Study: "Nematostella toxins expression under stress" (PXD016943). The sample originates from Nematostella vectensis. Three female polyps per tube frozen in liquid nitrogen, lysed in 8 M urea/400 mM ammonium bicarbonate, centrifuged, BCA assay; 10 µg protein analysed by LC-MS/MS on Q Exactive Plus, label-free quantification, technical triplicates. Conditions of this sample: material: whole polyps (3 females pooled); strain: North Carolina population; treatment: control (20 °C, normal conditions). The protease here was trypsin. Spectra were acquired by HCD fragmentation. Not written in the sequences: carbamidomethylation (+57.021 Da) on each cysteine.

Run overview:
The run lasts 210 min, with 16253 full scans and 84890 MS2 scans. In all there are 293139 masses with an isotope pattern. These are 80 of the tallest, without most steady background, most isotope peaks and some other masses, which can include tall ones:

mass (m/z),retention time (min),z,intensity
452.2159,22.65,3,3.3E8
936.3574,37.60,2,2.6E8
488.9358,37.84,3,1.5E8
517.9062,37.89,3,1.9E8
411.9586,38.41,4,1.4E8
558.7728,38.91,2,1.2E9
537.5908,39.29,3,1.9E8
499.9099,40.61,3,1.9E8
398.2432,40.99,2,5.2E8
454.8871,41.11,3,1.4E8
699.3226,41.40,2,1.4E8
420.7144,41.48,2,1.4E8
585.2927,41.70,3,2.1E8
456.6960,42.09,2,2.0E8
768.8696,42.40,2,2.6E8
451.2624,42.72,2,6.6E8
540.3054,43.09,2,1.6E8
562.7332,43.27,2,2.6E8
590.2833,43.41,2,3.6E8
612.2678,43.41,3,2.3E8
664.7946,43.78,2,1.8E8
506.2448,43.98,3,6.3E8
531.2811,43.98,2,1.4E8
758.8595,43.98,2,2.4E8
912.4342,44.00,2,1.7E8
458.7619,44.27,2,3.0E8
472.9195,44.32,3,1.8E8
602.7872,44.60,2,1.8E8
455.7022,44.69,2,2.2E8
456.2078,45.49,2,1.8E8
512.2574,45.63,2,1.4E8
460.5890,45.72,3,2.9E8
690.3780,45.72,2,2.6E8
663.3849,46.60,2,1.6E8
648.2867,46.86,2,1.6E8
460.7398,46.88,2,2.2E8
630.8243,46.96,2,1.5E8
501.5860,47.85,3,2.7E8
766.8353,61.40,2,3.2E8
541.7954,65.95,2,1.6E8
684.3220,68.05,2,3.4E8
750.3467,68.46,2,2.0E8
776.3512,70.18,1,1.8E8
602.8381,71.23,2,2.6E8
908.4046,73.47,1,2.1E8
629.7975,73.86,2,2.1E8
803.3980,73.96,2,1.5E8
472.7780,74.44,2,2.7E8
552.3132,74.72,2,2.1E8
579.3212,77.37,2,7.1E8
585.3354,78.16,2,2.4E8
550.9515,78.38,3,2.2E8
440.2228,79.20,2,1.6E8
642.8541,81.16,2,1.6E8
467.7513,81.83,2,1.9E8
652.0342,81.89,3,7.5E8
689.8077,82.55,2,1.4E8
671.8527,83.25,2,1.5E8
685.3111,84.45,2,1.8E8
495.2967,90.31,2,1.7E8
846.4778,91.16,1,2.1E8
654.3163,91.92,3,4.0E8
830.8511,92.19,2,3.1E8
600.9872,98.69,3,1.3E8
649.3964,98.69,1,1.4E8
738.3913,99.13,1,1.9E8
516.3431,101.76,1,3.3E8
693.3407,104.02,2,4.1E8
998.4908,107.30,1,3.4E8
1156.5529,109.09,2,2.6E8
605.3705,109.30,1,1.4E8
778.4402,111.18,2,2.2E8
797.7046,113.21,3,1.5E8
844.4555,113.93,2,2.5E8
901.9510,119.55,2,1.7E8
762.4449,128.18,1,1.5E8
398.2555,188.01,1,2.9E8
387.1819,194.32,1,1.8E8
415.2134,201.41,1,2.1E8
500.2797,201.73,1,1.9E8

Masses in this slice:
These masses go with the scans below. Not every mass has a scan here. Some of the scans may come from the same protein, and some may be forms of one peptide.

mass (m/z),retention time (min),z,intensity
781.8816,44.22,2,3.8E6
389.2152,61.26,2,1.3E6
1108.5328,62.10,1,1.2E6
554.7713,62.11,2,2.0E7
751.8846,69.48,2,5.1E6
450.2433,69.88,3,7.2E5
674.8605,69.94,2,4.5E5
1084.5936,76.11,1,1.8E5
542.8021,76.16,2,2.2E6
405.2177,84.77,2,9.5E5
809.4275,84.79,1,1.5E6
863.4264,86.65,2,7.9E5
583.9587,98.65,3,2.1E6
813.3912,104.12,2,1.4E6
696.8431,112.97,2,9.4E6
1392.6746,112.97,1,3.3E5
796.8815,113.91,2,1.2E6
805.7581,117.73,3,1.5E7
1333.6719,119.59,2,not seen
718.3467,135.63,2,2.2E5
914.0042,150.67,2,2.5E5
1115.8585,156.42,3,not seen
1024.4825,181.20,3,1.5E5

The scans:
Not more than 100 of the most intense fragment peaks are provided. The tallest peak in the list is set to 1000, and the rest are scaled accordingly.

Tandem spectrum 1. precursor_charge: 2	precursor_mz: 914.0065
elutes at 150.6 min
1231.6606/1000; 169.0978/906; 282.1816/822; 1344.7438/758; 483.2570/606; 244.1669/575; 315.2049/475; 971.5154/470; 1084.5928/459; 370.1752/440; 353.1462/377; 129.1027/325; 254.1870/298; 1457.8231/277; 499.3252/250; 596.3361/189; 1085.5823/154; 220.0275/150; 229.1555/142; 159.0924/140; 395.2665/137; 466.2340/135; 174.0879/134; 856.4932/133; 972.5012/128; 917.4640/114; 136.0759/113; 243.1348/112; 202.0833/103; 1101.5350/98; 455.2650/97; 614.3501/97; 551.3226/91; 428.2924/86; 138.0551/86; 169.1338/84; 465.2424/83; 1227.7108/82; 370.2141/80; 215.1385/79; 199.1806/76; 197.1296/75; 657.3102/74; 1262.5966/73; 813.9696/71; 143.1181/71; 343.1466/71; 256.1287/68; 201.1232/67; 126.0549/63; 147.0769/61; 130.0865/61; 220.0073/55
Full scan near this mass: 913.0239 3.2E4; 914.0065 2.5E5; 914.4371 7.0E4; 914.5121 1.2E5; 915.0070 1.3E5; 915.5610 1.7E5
Peak annotations: 244.1669 = y2 +PK | 315.2049 = y3 +A | 428.2924 = y4 +I | 499.3252 = y5 +A | 614.3501 = y6 +D | 1084.5928 = y10 | 1231.6606 = y11 +F | 1344.7438 = y12 +I | 1457.8231 = y13 +I | 202.0833 = b2 +NS | 370.1752 = b4 +PA | 483.2570 = b5 +I | 596.3361 = b6 +I | 856.4932 = b8 +FI | 971.5154 = b9 +D | 129.1027 = y1-H2O | 130.0865 = y1-NH3 | 353.1462 = b4-NH3 | 465.2424 = b5-H2O | 466.2340 = b5-NH3 | 174.0879 = a2 | 455.2650 = a5 | 169.0978 = int. PA | 215.1385 = int. EI-CO | 243.1348 = int. EI | 256.1287 = int. SPA | 282.1816 = int. PAI | 395.2665 = int. PAII
Best candidate: NSPAIIFIDEIDAIAPK
Certainty: 99%
Source protein: vesicle-fusing ATPase (NEMVEDRAFT_v1g190325, A7SJ61)

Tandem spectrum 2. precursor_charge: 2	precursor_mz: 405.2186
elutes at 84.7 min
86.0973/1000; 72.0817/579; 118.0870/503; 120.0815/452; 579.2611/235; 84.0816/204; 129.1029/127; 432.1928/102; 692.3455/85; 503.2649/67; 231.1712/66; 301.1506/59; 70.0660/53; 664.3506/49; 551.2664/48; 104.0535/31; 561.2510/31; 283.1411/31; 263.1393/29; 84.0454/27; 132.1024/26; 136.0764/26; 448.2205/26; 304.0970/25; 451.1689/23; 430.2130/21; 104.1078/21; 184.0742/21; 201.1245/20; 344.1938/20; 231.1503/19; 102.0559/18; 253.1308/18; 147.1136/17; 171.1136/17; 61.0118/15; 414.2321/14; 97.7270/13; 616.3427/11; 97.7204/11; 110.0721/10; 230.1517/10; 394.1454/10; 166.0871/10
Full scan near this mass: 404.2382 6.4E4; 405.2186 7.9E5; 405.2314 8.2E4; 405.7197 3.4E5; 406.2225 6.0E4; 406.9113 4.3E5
Peak annotations: 118.0870 = y1 +V | 231.1712 = y2 +L | 301.1506 = b3 +KGD | 432.1928 = b4 +M | 579.2611 = b5 +F | 692.3455 = b6 +L | 283.1411 = b3-H2O | 561.2510 = b5-H2O | 551.2664 = a5 | 664.3506 = a6 | 304.0970 = int. GDM | 394.1454 = int. DMF | 451.1689 = int. GDMF | 72.0817 = immonium V | 84.0816 = immonium K-NH3 | 86.0973 = immonium L/I | 104.0535 = immonium M | 120.0815 = immonium F
Best candidate: KGDMFLV
Certainty: 90%
Source protein: vesicle-fusing ATPase (NEMVEDRAFT_v1g190325, A7SJ61)

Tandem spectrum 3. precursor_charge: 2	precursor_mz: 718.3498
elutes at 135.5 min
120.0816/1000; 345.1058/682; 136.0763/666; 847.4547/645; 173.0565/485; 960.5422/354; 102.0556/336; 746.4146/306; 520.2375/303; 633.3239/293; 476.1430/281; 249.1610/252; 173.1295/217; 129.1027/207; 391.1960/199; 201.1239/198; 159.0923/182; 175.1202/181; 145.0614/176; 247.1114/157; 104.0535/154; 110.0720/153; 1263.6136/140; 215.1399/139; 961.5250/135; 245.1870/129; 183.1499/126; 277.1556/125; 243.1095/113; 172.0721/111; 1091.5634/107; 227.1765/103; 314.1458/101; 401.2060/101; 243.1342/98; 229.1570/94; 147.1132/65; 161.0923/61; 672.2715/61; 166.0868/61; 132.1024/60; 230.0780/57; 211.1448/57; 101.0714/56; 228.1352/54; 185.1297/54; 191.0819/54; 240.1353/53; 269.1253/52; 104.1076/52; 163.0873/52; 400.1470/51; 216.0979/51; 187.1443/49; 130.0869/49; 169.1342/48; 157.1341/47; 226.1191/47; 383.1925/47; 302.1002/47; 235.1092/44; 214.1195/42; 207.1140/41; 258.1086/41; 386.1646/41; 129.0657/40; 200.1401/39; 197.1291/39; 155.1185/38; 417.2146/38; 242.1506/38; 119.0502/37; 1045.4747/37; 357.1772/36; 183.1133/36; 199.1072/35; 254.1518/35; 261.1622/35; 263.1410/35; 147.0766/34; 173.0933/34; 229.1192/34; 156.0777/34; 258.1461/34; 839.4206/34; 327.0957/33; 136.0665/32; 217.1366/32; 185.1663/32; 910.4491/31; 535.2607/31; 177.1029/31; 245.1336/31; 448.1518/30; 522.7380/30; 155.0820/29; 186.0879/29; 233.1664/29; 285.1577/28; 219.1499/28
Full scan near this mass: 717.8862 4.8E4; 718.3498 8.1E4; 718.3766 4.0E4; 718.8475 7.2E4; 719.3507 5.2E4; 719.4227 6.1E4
Peak annotations: 175.1202 = y1 +R | 391.1960 = y3 +SE | 520.2375 = y4 +E | 633.3239 = y5 +L | 746.4146 = y6 +L | 847.4547 = y7 +T | 960.5422 = y8 +L | 1263.6136 = y11 +GDM | 173.0565 = b1 +(+43.01)-E | 230.0780 = b2 +G | 345.1058 = b3 +D | 476.1430 = b4 +M | 327.0957 = b3-H2O | 672.2715 = b6-H2O | 145.0614 = a1 | 448.1518 = a4 | 102.0556 = immonium E | 104.0535 = immonium M
Best candidate: (+43.01)-EGDMLTLLESER
Certainty: 90%
Source protein: Small ribosomal subunit protein eS28 (NEMVEDRAFT_v1g149719, A7T856)

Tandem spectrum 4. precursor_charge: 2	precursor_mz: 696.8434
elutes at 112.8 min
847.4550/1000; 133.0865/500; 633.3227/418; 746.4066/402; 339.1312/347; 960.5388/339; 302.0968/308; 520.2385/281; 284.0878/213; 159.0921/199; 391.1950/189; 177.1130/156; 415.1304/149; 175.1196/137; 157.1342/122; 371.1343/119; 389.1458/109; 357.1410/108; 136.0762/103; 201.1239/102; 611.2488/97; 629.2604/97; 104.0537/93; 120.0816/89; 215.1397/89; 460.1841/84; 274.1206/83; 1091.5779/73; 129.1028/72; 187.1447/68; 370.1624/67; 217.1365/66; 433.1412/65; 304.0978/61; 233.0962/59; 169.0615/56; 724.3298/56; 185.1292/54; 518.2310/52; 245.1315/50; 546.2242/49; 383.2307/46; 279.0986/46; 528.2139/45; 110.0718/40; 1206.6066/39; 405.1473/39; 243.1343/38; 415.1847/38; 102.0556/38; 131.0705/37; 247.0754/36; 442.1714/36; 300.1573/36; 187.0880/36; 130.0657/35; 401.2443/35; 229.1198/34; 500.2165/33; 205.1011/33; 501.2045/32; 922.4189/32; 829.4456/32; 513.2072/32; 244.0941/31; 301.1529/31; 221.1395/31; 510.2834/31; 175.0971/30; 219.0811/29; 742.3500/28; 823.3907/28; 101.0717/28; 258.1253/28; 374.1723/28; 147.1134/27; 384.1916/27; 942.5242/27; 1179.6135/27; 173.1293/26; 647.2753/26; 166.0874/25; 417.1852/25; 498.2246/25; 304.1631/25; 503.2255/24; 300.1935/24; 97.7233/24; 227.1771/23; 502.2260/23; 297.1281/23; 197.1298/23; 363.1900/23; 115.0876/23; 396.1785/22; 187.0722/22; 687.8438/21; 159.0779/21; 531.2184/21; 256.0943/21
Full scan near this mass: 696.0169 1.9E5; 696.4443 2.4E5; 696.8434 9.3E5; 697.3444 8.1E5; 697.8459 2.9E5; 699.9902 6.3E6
Relative to scan 3, the neutral mass is about 43.01 Da lighter. Shared peaks include that scan's y1, y3, y4, y5, y6, y7 and y8. Shifted by that mass: scan 3's b3 to 302.0968, b4 to 433.1412.
Peak annotations: 175.1196 = y1 +R | 304.1631 = y2 +E | 391.1950 = y3 +S | 520.2385 = y4 +E | 633.3227 = y5 +L | 746.4066 = y6 +L | 847.4550 = y7 +T | 960.5388 = y8 +L | 1091.5779 = y9 +M | 1206.6066 = y10 +D | 187.0722 = b2 +EG | 302.0968 = b3 +D | 433.1412 = b4 +M | 546.2242 = b5 +L | 647.2753 = b6 +T | 374.1723 = y3-NH3 | 502.2260 = y4-H2O | 829.4456 = y7-H2O | 942.5242 = y8-H2O | 169.0615 = b2-H2O | 284.0878 = b3-H2O | 415.1304 = b4-H2O | 528.2139 = b5-H2O | 629.2604 = b6-H2O | 742.3500 = b7-H2O | 102.0556 = a1 | 159.0779 = a2 | 405.1473 = a4 | 518.2310 = a5 | 187.1447 = int. LT-CO | 197.1298 = int. LT-H2O | 215.1397 = int. LT | 217.1365 = int. ML-CO | 219.0811 = int. DM-CO | 227.1771 = int. LL | 243.1343 = int. LE | 245.1315 = int. ML | 247.0754 = int. DM | 304.0978 = int. GDM | 417.1852 = int. GDML | 104.0537 = immonium M
Best candidate: EGDMLTLLESER
Certainty: 99%
Source protein: Small ribosomal subunit protein eS28 (NEMVEDRAFT_v1g149719, A7T856)

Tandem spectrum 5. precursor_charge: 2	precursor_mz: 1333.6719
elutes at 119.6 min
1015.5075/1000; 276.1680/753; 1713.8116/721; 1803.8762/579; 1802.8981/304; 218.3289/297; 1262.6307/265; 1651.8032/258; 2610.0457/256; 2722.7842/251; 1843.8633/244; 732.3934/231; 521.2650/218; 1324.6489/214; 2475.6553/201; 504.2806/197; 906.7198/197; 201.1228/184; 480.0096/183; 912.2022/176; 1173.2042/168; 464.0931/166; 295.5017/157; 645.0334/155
Peak annotations: no ion series assigned
Best candidate: none found

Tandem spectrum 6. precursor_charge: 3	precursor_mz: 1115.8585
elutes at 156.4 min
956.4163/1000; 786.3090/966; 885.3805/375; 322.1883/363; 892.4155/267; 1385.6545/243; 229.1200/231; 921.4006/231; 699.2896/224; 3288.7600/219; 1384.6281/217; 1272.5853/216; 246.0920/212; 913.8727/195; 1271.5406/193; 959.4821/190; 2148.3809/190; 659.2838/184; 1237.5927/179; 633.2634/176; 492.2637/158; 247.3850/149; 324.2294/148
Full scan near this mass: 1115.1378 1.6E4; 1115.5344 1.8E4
Peak annotations: 322.1883 = y2 +FR | 786.3090 = y6 | 885.3805 = y7 +V | 956.4163 = y8 +A | 1384.6281 = y12 | 892.4155 = y8-CH4SO | 229.1200 = int. DL
Best candidate: EKMDLIDLEDETIDAEVLDSLAVSM(+15.99)DDFR isolated at M+2
Certainty: 90%
Source protein: vesicle-fusing ATPase (NEMVEDRAFT_v1g190325, A7SJ61)

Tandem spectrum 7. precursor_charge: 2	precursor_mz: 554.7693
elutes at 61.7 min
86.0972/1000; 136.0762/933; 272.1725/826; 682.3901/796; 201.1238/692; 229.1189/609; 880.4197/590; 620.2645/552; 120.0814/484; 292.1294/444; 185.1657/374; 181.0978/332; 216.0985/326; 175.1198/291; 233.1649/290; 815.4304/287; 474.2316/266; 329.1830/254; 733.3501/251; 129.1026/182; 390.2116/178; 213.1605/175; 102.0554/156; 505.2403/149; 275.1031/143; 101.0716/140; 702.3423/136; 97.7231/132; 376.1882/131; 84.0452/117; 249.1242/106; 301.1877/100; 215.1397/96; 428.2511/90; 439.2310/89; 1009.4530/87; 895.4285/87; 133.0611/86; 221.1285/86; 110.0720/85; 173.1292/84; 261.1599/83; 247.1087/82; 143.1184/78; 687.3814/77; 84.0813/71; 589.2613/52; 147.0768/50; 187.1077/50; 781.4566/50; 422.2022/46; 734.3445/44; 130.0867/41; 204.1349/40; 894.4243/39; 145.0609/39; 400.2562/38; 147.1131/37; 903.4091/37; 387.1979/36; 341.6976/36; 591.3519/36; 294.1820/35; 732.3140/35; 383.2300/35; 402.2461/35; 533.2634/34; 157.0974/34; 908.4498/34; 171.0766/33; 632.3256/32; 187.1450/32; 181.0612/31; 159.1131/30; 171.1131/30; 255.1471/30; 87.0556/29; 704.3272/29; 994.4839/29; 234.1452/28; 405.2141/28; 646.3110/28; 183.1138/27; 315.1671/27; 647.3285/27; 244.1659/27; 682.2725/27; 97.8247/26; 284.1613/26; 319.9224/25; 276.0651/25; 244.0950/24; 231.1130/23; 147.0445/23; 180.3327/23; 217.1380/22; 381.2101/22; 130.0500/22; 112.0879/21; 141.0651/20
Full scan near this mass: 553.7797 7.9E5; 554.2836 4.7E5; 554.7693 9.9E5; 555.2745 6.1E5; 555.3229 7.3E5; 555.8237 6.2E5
Peak annotations: 175.1198 = y1 +R | 390.2116 = y3 +TN | 505.2403 = y4 +D | 620.2645 = y5 +D | 733.3501 = y6 +I | 880.4197 = y7 +F | 229.1189 = b2 +VE | 376.1882 = b3 +F | 201.1238 = a2 | 84.0452 = immonium E-H2O | 86.0972 = immonium L/I | 87.0556 = immonium N | 102.0554 = immonium E | 112.0879 = immonium R-NH3 | 120.0814 = immonium F
Best candidate: VEFIDDTNR
Certainty: 99%
Source protein: Small ribosomal subunit protein eS28 (NEMVEDRAFT_v1g149719, A7T856)

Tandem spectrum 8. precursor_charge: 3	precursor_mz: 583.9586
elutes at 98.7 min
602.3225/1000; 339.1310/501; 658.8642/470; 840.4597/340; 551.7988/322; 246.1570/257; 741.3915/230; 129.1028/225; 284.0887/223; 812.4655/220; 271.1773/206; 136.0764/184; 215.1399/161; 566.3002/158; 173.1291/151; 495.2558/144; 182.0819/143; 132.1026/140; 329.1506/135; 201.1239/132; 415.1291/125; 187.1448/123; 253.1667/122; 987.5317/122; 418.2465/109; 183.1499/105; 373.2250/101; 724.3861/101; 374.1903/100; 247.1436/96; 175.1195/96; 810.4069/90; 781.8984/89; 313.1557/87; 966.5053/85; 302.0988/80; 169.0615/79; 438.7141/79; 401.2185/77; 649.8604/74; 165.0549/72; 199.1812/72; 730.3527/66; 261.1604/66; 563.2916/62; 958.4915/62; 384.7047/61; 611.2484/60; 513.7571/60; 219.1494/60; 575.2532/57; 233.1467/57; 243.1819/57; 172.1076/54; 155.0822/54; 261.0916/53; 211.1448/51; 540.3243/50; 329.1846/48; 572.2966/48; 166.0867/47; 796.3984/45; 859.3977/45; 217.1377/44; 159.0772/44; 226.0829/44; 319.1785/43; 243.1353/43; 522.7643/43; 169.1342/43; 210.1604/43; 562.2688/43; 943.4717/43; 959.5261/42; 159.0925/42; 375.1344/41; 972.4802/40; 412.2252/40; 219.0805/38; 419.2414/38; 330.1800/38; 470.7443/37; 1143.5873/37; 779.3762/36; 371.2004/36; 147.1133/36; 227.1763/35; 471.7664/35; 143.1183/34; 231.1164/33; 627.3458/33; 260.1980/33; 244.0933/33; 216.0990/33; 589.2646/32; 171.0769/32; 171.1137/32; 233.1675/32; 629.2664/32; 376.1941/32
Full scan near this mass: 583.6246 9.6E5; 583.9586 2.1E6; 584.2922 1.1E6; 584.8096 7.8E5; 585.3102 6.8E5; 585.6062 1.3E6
Peak annotations: 175.1195 = y1 +R | 246.1570 = y2 +A | 374.1903 = y6++ | 438.7141 = y7++ +E | 495.2558 = y8++ +L | 551.7988 = y9++ +L | 602.3225 = y10++ +T | 658.8642 = y11++ +L | 724.3861 = y12++ +M | 781.8984 = y13++ +D | 810.4069 = y14++ +G | 302.0988 = b3 +EGD | 730.3527 = y6-NH3 | 859.3977 = y7-NH3 | 972.4802 = y8-NH3 | 649.8604 = y11-H2O++ | 169.0615 = b2-H2O | 284.0887 = b3-H2O | 415.1291 = b4-H2O | 629.2664 = b6-H2O | 159.0772 = a2
Best candidate: EGDMLTLLESEREAR isolated at M+1
Certainty: 99%
Source protein: Small ribosomal subunit protein eS28 (NEMVEDRAFT_v1g149719, A7T856)

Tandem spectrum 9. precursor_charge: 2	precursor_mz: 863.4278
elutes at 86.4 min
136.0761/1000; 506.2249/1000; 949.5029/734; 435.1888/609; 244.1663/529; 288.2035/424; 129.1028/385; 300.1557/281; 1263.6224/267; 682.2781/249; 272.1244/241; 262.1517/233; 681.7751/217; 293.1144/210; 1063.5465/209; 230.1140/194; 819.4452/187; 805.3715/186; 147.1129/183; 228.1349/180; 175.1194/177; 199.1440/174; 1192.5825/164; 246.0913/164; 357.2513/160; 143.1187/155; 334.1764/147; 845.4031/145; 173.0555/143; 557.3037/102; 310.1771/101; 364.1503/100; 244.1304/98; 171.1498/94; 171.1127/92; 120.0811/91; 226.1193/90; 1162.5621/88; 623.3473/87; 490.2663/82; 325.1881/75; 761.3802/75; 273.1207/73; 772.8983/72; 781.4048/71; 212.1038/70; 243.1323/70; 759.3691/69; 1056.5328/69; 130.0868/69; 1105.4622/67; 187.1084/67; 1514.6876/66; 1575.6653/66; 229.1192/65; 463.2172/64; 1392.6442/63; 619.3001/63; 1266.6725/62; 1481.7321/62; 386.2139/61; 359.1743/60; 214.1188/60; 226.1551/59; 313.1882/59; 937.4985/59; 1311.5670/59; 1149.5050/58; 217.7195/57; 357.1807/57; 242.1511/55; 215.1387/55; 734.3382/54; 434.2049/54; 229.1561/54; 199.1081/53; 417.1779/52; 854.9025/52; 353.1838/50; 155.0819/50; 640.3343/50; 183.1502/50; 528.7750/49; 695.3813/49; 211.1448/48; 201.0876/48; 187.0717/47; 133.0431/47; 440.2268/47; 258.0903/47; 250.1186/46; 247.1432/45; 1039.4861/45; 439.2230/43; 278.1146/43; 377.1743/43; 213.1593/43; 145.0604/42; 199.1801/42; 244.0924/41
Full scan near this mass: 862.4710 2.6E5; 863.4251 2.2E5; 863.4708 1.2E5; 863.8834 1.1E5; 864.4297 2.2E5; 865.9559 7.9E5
Peak annotations: 147.1129 = y1 +K | 310.1771 = y2 +Y | 439.2230 = y3 +E | 623.3473 = y5 +AI | 781.4048 = y7 +SA | 949.5029 = y9 +PA | 1063.5465 = y10 +N | 1192.5825 = y11 +E | 1263.6224 = y12 +A | 1392.6442 = y13 +E | 171.1127 = b2 +GI | 334.1764 = b3 +Y | 463.2172 = b4 +E | 129.1028 = y1-H2O | 130.0868 = y1-NH3 | 143.1187 = a2 | 854.9025 = precursor-NH3++ | 212.1038 = int. ASA-H2O | 230.1140 = int. ASA | 364.1503 = int. YEA | 136.0761 = immonium Y
Best candidate: GIYEAENPASAAIEYK
Certainty: 99%
Source protein: Uridine 5'-monophosphate synthase (NEMVEDRAFT_v1g81583, A7RH78)

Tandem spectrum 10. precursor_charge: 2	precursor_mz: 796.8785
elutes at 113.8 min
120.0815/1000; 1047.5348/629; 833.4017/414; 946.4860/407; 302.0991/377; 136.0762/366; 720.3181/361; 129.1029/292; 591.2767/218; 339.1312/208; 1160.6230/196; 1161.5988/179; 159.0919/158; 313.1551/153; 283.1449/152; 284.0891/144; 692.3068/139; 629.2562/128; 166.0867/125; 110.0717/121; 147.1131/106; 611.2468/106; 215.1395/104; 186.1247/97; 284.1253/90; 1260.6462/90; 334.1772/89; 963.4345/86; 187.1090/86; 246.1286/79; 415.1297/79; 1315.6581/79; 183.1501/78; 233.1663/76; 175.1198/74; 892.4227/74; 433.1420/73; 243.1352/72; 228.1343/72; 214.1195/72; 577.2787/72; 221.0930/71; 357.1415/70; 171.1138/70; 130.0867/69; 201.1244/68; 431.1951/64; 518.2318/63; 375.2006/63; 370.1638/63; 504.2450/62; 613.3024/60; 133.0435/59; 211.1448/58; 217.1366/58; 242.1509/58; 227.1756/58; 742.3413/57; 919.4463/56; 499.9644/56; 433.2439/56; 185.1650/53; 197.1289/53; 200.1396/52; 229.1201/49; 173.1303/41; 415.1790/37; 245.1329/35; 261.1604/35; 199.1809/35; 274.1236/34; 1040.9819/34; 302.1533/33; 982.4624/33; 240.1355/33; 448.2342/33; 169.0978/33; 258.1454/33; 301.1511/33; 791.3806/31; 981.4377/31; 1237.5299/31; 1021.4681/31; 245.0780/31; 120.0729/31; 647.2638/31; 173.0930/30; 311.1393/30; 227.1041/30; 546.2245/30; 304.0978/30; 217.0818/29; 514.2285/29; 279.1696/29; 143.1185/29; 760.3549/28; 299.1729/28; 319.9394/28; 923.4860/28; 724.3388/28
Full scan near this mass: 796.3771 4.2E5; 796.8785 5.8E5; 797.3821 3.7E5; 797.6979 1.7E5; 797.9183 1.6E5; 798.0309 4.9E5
Compared with scan 4, this peptide measures about 200.07 Da heavier. Recurring here: scan 4's b3, b4, b5 and b6. Moved by the same mass: that scan's y2 to 504.2450 (y4 here), y3 to 591.2767 (y5 here), y4 to 720.3181 (y6 here), y5 to 833.4017 (y7 here), y6 to 946.4860 (y8 here).
Peak annotations: 375.2006 = y3 +REA | 504.2450 = y4 +E | 591.2767 = y5 +S | 720.3181 = y6 +E | 833.4017 = y7 +L | 946.4860 = y8 +L | 1047.5348 = y9 +T | 1160.6230 = y10 +L | 302.0991 = b3 +EGD | 433.1420 = b4 +M | 546.2245 = b5 +L | 647.2638 = b6 +T | 760.3549 = b7 +L | 284.0891 = b3-H2O | 415.1297 = b4-H2O | 629.2562 = b6-H2O | 742.3413 = b7-H2O | 518.2318 = a5 | 304.0978 = int. GDM
Best candidate: EGDMLTLLESEREA
Certainty: 99%
Source protein: Small ribosomal subunit protein eS28 (NEMVEDRAFT_v1g149719, A7T856)

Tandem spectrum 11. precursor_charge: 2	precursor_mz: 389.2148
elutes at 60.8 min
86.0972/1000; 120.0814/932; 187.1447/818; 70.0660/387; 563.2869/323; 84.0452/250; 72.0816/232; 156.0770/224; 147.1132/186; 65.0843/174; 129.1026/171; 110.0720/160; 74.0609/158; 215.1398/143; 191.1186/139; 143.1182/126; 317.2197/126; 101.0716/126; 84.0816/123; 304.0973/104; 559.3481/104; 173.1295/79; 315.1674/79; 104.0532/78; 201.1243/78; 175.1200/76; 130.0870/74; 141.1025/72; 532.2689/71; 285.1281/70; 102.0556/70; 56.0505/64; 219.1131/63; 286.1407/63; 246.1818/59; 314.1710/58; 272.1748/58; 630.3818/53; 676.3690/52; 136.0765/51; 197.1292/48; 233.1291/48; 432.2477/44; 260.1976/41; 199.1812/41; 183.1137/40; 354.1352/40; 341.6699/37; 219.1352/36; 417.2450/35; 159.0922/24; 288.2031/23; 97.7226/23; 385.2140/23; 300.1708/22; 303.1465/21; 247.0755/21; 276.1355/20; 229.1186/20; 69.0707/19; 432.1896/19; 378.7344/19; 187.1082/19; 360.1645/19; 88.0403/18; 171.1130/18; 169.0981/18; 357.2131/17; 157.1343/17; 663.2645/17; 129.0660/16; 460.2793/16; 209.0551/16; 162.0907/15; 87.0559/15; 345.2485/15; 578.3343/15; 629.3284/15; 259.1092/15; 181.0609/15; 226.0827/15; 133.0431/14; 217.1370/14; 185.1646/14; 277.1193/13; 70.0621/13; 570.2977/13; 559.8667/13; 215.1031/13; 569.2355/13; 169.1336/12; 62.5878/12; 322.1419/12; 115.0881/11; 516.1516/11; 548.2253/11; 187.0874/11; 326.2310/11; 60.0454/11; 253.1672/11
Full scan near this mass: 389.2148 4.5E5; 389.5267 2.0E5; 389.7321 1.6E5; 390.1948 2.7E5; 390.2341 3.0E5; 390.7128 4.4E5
Peak annotations: 147.1132 = y1 +K | 260.1976 = y2 +L | 317.2197 = y3 +G | 432.2477 = y4 +D | 563.2869 = y5 +M | 676.3690 = y6 +L | 215.1398 = b2 +TL | 129.1026 = y1-H2O | 130.0870 = y1-NH3 | 197.1292 = b2-H2O | 74.0609 = a1 | 187.1447 = a2 | 286.1407 = int. DGL | 304.0973 = int. MDG | 84.0816 = immonium K-NH3 | 86.0972 = immonium L/I | 88.0403 = immonium D | 104.0532 = immonium M
Best candidate: TLMDGLK
Certainty: 99%
Source protein: vesicle-fusing ATPase (NEMVEDRAFT_v1g190325, A7SJ61)

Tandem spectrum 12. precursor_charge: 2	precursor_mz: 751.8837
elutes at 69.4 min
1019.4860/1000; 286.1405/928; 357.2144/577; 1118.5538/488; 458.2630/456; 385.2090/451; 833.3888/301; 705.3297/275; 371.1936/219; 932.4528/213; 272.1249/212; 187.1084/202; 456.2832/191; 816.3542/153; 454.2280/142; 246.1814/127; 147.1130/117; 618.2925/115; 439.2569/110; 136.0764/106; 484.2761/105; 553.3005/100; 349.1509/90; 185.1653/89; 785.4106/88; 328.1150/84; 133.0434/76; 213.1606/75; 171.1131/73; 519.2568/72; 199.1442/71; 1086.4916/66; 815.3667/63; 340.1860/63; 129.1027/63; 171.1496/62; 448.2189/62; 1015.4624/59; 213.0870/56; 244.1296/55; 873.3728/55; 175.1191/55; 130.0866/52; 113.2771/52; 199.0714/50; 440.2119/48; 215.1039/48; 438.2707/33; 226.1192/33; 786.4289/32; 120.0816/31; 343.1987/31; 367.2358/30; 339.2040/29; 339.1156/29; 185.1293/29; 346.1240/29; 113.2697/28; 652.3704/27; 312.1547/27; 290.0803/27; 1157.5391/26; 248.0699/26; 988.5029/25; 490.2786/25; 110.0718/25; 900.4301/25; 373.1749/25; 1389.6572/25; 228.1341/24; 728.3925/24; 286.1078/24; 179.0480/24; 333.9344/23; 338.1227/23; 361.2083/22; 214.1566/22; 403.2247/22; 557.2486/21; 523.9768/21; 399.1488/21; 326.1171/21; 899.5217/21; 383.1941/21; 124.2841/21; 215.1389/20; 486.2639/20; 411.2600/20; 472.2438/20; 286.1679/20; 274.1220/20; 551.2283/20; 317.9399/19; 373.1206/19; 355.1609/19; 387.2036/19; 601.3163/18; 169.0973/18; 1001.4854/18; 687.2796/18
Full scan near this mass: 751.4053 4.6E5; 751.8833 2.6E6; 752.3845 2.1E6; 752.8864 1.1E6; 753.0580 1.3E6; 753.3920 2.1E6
Peak annotations: 147.1130 = y1 +K | 246.1814 = y2 +V | 361.2083 = y3 +D | 458.2630 = y4 +P | 618.2925 = y5 +C | 705.3297 = y6 +S | 833.3888 = y7 +Q | 932.4528 = y8 +V | 1019.4860 = y9 +S | 1118.5538 = y10 +V | 171.1131 = b2 +LG | 286.1405 = b3 +D | 385.2090 = b4 +V | 484.2761 = b5 +V | 129.1027 = y1-H2O | 130.0866 = y1-NH3 | 343.1987 = y3-H2O | 815.3667 = y7-H2O | 816.3542 = y7-NH3 | 553.3005 = b6-H2O | 652.3704 = b7-H2O | 357.2144 = a4 | 456.2832 = a5 | 169.0973 = int. VS-H2O | 171.1496 = int. VV-CO | 187.1084 = int. VS | 199.1442 = int. VV | 213.0870 = int. PD | 215.1039 = int. DV | 228.1341 = int. VQ | 248.0699 = int. SC | 272.1249 = int. GDV | 312.1547 = int. PDV | 371.1936 = int. GDVV | 373.1206 = int. CPD | 133.0434 = immonium C(cam)
Best candidate: LGDVVSVQSCPDVK
Certainty: 99%
Source protein: vesicle-fusing ATPase (NEMVEDRAFT_v1g190325, A7SJ61)

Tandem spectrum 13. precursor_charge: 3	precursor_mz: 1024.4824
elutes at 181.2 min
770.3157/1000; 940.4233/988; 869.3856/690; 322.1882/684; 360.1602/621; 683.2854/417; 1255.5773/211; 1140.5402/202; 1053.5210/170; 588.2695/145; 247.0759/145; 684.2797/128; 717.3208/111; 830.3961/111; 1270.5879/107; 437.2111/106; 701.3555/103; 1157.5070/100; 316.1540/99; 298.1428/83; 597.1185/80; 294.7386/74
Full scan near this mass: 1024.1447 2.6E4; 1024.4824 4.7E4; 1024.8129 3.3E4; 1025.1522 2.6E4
Peak annotations: 322.1882 = y2 +FR | 437.2111 = y3 +D | 683.2854 = y5 +MD | 770.3157 = y6 +S | 869.3856 = y7 +V | 940.4233 = y8 +A | 1140.5402 = y10 +SL | 1255.5773 = y11 +D | 247.0759 = b2 +MD | 360.1602 = b3 +L | 588.2695 = b5 +ID | 701.3555 = b6 +L | 830.3961 = b7 +E | 1157.5070 = b10-H2O | 1270.5879 = b11-H2O | 298.1428 = int. LDS-H2O | 316.1540 = int. LDS
Best candidate: MDLIDLEDETIDAEVLDSLAVSMDDFR isolated at M+1
Certainty: 99%
Source protein: vesicle-fusing ATPase (NEMVEDRAFT_v1g190325, A7SJ61)

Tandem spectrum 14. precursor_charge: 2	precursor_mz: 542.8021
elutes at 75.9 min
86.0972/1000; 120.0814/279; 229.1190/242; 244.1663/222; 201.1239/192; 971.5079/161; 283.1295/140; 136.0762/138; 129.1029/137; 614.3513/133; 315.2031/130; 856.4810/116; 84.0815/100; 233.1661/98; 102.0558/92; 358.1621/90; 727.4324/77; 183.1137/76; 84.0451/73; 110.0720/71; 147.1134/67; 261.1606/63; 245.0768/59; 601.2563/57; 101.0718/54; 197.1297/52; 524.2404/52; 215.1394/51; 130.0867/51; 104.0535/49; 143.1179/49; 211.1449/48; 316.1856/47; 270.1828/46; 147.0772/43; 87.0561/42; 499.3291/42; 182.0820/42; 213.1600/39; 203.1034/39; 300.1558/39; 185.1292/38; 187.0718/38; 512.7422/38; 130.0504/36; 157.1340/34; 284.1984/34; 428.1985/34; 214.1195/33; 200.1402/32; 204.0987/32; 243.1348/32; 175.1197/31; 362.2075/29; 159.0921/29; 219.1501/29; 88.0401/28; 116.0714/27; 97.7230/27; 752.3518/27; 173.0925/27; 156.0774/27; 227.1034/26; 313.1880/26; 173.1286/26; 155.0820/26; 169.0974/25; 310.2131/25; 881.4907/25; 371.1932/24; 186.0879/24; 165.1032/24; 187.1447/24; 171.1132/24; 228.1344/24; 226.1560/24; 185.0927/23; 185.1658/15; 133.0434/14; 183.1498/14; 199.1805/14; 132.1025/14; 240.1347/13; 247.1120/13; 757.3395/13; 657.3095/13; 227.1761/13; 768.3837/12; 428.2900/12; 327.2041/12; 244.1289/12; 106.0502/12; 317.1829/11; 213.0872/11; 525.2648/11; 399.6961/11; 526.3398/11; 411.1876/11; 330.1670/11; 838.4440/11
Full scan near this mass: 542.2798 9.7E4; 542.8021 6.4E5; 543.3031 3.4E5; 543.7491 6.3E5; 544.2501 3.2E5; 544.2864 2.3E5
Compared with scan 1, this peptide measures about 742.41 Da lighter. The peaks in common include that scan's y2, y3, y4, y5 and y6.
Peak annotations: 147.1134 = y1 +K | 244.1663 = y2 +P | 315.2031 = y3 +A | 428.2900 = y4 +I | 499.3291 = y5 +A | 614.3513 = y6 +D | 727.4324 = y7 +I | 856.4810 = y8 +E | 971.5079 = y9 +D | 229.1190 = b2 +ID | 358.1621 = b3 +E | 657.3095 = b6 +IDA | 129.1029 = y1-H2O | 130.0867 = y1-NH3 | 226.1560 = y2-H2O | 201.1239 = a2 | 330.1670 = a3 | 157.1340 = int. AI-CO | 169.0974 = int. AP | 185.1292 = int. AI | 187.0718 = int. DA | 215.1394 = int. EI-CO | 243.1348 = int. EI | 245.0768 = int. DE | 300.1558 = int. IDA | 371.1932 = int. DAIA | 84.0451 = immonium E-H2O | 84.0815 = immonium K-NH3 | 86.0972 = immonium L/I | 88.0401 = immonium D | 102.0558 = immonium E
Best candidate: IDEIDAIAPK
Certainty: 99%
Source protein: vesicle-fusing ATPase (NEMVEDRAFT_v1g190325, A7SJ61)

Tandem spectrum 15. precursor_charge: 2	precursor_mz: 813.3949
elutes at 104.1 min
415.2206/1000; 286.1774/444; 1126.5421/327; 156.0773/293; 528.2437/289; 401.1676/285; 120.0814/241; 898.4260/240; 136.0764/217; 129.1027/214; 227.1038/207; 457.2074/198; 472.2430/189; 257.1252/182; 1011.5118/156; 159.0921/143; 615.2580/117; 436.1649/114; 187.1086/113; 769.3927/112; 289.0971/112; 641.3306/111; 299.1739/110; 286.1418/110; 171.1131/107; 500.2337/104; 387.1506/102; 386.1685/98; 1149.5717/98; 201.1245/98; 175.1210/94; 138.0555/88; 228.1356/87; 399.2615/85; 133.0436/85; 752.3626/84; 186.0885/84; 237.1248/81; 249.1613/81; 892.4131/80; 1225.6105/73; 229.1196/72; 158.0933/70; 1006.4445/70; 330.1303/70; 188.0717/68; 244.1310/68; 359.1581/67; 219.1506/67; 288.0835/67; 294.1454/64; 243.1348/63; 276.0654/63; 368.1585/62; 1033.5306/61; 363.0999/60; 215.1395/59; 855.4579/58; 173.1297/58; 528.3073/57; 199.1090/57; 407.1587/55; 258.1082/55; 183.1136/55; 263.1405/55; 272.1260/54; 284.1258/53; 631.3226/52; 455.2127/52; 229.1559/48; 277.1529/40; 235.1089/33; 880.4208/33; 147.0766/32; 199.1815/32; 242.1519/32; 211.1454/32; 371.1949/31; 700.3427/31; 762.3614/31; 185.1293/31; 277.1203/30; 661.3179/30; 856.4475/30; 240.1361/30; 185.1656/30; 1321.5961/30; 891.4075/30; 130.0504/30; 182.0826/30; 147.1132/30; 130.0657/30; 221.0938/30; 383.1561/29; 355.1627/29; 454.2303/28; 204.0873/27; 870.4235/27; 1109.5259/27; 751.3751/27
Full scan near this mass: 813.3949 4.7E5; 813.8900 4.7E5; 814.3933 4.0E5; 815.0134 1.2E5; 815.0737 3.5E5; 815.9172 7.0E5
Peak annotations: 156.0773 = y1 +H | 257.1252 = y2 +T | 386.1685 = y3 +E | 457.2074 = y4 +A | 528.2437 = y5 +A | 641.3306 = y6 +I | 769.3927 = y7 +Q | 898.4260 = y8 +E | 1011.5118 = y9 +L | 1126.5421 = y10 +D | 1225.6105 = y11 +V | 171.1131 = b2 +LG | 286.1418 = b3 +D | 401.1676 = b4 +D | 500.2337 = b5 +V | 615.2580 = b6 +D | 368.1585 = y3-H2O | 751.3751 = y7-H2O | 752.3626 = y7-NH3 | 880.4208 = y8-H2O | 1109.5259 = y10-NH3 | 383.1561 = b4-H2O | 472.2430 = a5 | 272.1260 = int. AAE | 288.0835 = int. GDD | 330.1303 = int. DDV | 371.1949 = int. LEQ | 387.1506 = int. GDDV
Best candidate: LGDDVDLEQIAAETH
Certainty: 99%
Source protein: vesicle-fusing ATPase (NEMVEDRAFT_v1g190325, A7SJ61)

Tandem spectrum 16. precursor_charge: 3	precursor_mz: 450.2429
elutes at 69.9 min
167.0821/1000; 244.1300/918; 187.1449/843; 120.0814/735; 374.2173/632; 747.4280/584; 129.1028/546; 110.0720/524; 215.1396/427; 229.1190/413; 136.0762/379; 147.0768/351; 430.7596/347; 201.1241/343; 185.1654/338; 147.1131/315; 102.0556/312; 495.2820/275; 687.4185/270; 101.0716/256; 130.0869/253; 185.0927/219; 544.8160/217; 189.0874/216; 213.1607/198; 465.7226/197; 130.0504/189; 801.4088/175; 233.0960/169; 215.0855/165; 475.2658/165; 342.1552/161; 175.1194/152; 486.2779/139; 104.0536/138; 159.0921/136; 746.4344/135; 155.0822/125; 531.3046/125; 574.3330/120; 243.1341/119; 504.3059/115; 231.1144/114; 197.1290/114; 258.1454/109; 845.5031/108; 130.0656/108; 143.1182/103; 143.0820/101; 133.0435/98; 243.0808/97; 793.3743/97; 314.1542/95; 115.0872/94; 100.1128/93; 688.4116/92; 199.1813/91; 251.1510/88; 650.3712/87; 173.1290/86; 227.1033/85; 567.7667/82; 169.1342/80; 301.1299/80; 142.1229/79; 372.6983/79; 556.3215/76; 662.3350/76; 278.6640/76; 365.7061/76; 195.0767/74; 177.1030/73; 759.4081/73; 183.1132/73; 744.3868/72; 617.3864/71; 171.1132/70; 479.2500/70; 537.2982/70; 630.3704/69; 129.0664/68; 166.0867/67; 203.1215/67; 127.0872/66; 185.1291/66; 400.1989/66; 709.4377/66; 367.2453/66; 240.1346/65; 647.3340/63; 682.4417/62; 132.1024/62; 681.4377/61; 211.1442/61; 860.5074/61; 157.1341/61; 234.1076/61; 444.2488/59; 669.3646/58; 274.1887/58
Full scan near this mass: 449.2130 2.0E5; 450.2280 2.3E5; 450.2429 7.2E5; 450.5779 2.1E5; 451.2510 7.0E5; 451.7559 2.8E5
Peak annotations: 147.0768 = y1 +Q | 244.1300 = y2 +P | 650.3712 = y5 +LRH | 747.4280 = y6 +P | 374.2173 = y6++ | 860.5074 = y7 +L | 430.7596 = y7++ | 495.2820 = y8++ +E | 544.8160 = y9++ +V | 129.0664 = y1-H2O | 130.0504 = y1-NH3 | 227.1033 = y2-NH3 | 365.7061 = y6-NH3++ | 486.2779 = y8-H2O++ | 243.0808 = b2-H2O | 102.0556 = a1 | 233.0960 = a2 | 367.2453 = int. PLR | 504.3059 = int. PLRH | 101.0716 = immonium Q | 104.0536 = immonium M | 110.0720 = immonium H
Best candidate: EMVELPLRHPQ
Certainty: 99%
Source protein: vesicle-fusing ATPase (NEMVEDRAFT_v1g190325, A7SJ61)

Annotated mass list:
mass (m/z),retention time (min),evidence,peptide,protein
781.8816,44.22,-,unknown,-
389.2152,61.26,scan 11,TLMDGLK,vesicle-fusing ATPase (A7SJ61)
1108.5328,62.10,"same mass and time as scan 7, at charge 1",VEFIDDTNR,Small ribosomal subunit protein eS28 (A7T856)
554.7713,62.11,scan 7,VEFIDDTNR,Small ribosomal subunit protein eS28 (A7T856)
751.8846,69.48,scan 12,LGDVVSVQSCPDVK,vesicle-fusing ATPase (A7SJ61)
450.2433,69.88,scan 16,EMVELPLRHPQ,vesicle-fusing ATPase (A7SJ61)
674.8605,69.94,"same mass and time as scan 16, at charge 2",EMVELPLRHPQ,vesicle-fusing ATPase (A7SJ61)
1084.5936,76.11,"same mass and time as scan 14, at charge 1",IDEIDAIAPK,vesicle-fusing ATPase (A7SJ61)
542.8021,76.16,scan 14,IDEIDAIAPK,vesicle-fusing ATPase (A7SJ61)
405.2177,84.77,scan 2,KGDMFLV,vesicle-fusing ATPase (A7SJ61)
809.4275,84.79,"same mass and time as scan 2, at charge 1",KGDMFLV,vesicle-fusing ATPase (A7SJ61)
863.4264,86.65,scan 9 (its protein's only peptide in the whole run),GIYEAENPASAAIEYK,Uridine 5'-monophosphate synthase (A7RH78) (rests on one peptide)
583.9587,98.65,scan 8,EGDMLTLLESEREAR isolated at M+1,Small ribosomal subunit protein eS28 (A7T856)
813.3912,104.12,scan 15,LGDDVDLEQIAAETH,vesicle-fusing ATPase (A7SJ61)
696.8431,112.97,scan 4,EGDMLTLLESER,Small ribosomal subunit protein eS28 (A7T856)
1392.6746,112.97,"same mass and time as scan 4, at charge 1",EGDMLTLLESER,Small ribosomal subunit protein eS28 (A7T856)
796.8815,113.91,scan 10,EGDMLTLLESEREA,Small ribosomal subunit protein eS28 (A7T856)
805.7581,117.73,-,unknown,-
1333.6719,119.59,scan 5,unknown,-
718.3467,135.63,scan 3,(+43.01)-EGDMLTLLESER,Small ribosomal subunit protein eS28 (A7T856)
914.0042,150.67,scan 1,NSPAIIFIDEIDAIAPK,vesicle-fusing ATPase (A7SJ61)
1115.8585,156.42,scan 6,EKMDLIDLEDETIDAEVLDSLAVSM(+15.99)DDFR isolated at M+2,vesicle-fusing ATPase (A7SJ61)
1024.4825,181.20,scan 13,MDLIDLEDETIDAEVLDSLAVSMDDFR isolated at M+1,vesicle-fusing ATPase (A7SJ61)

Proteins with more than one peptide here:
- Scans 1, 2, 6, 11, 12, 13, 14, 15 and 16: 9 peptides of vesicle-fusing ATPase (NEMVEDRAFT_v1g190325, A7SJ61). These scans cover residues 91-104, 143-149, 213-223, 291-307, 325-331, 385-399 and 420-448 of its 807 residues.
- Scans 3, 4, 7, 8 and 10: 4 peptides of Small ribosomal subunit protein eS28 (NEMVEDRAFT_v1g149719, A7T856). These scans cover residues 19-27 and 39-53 of its 56 residues.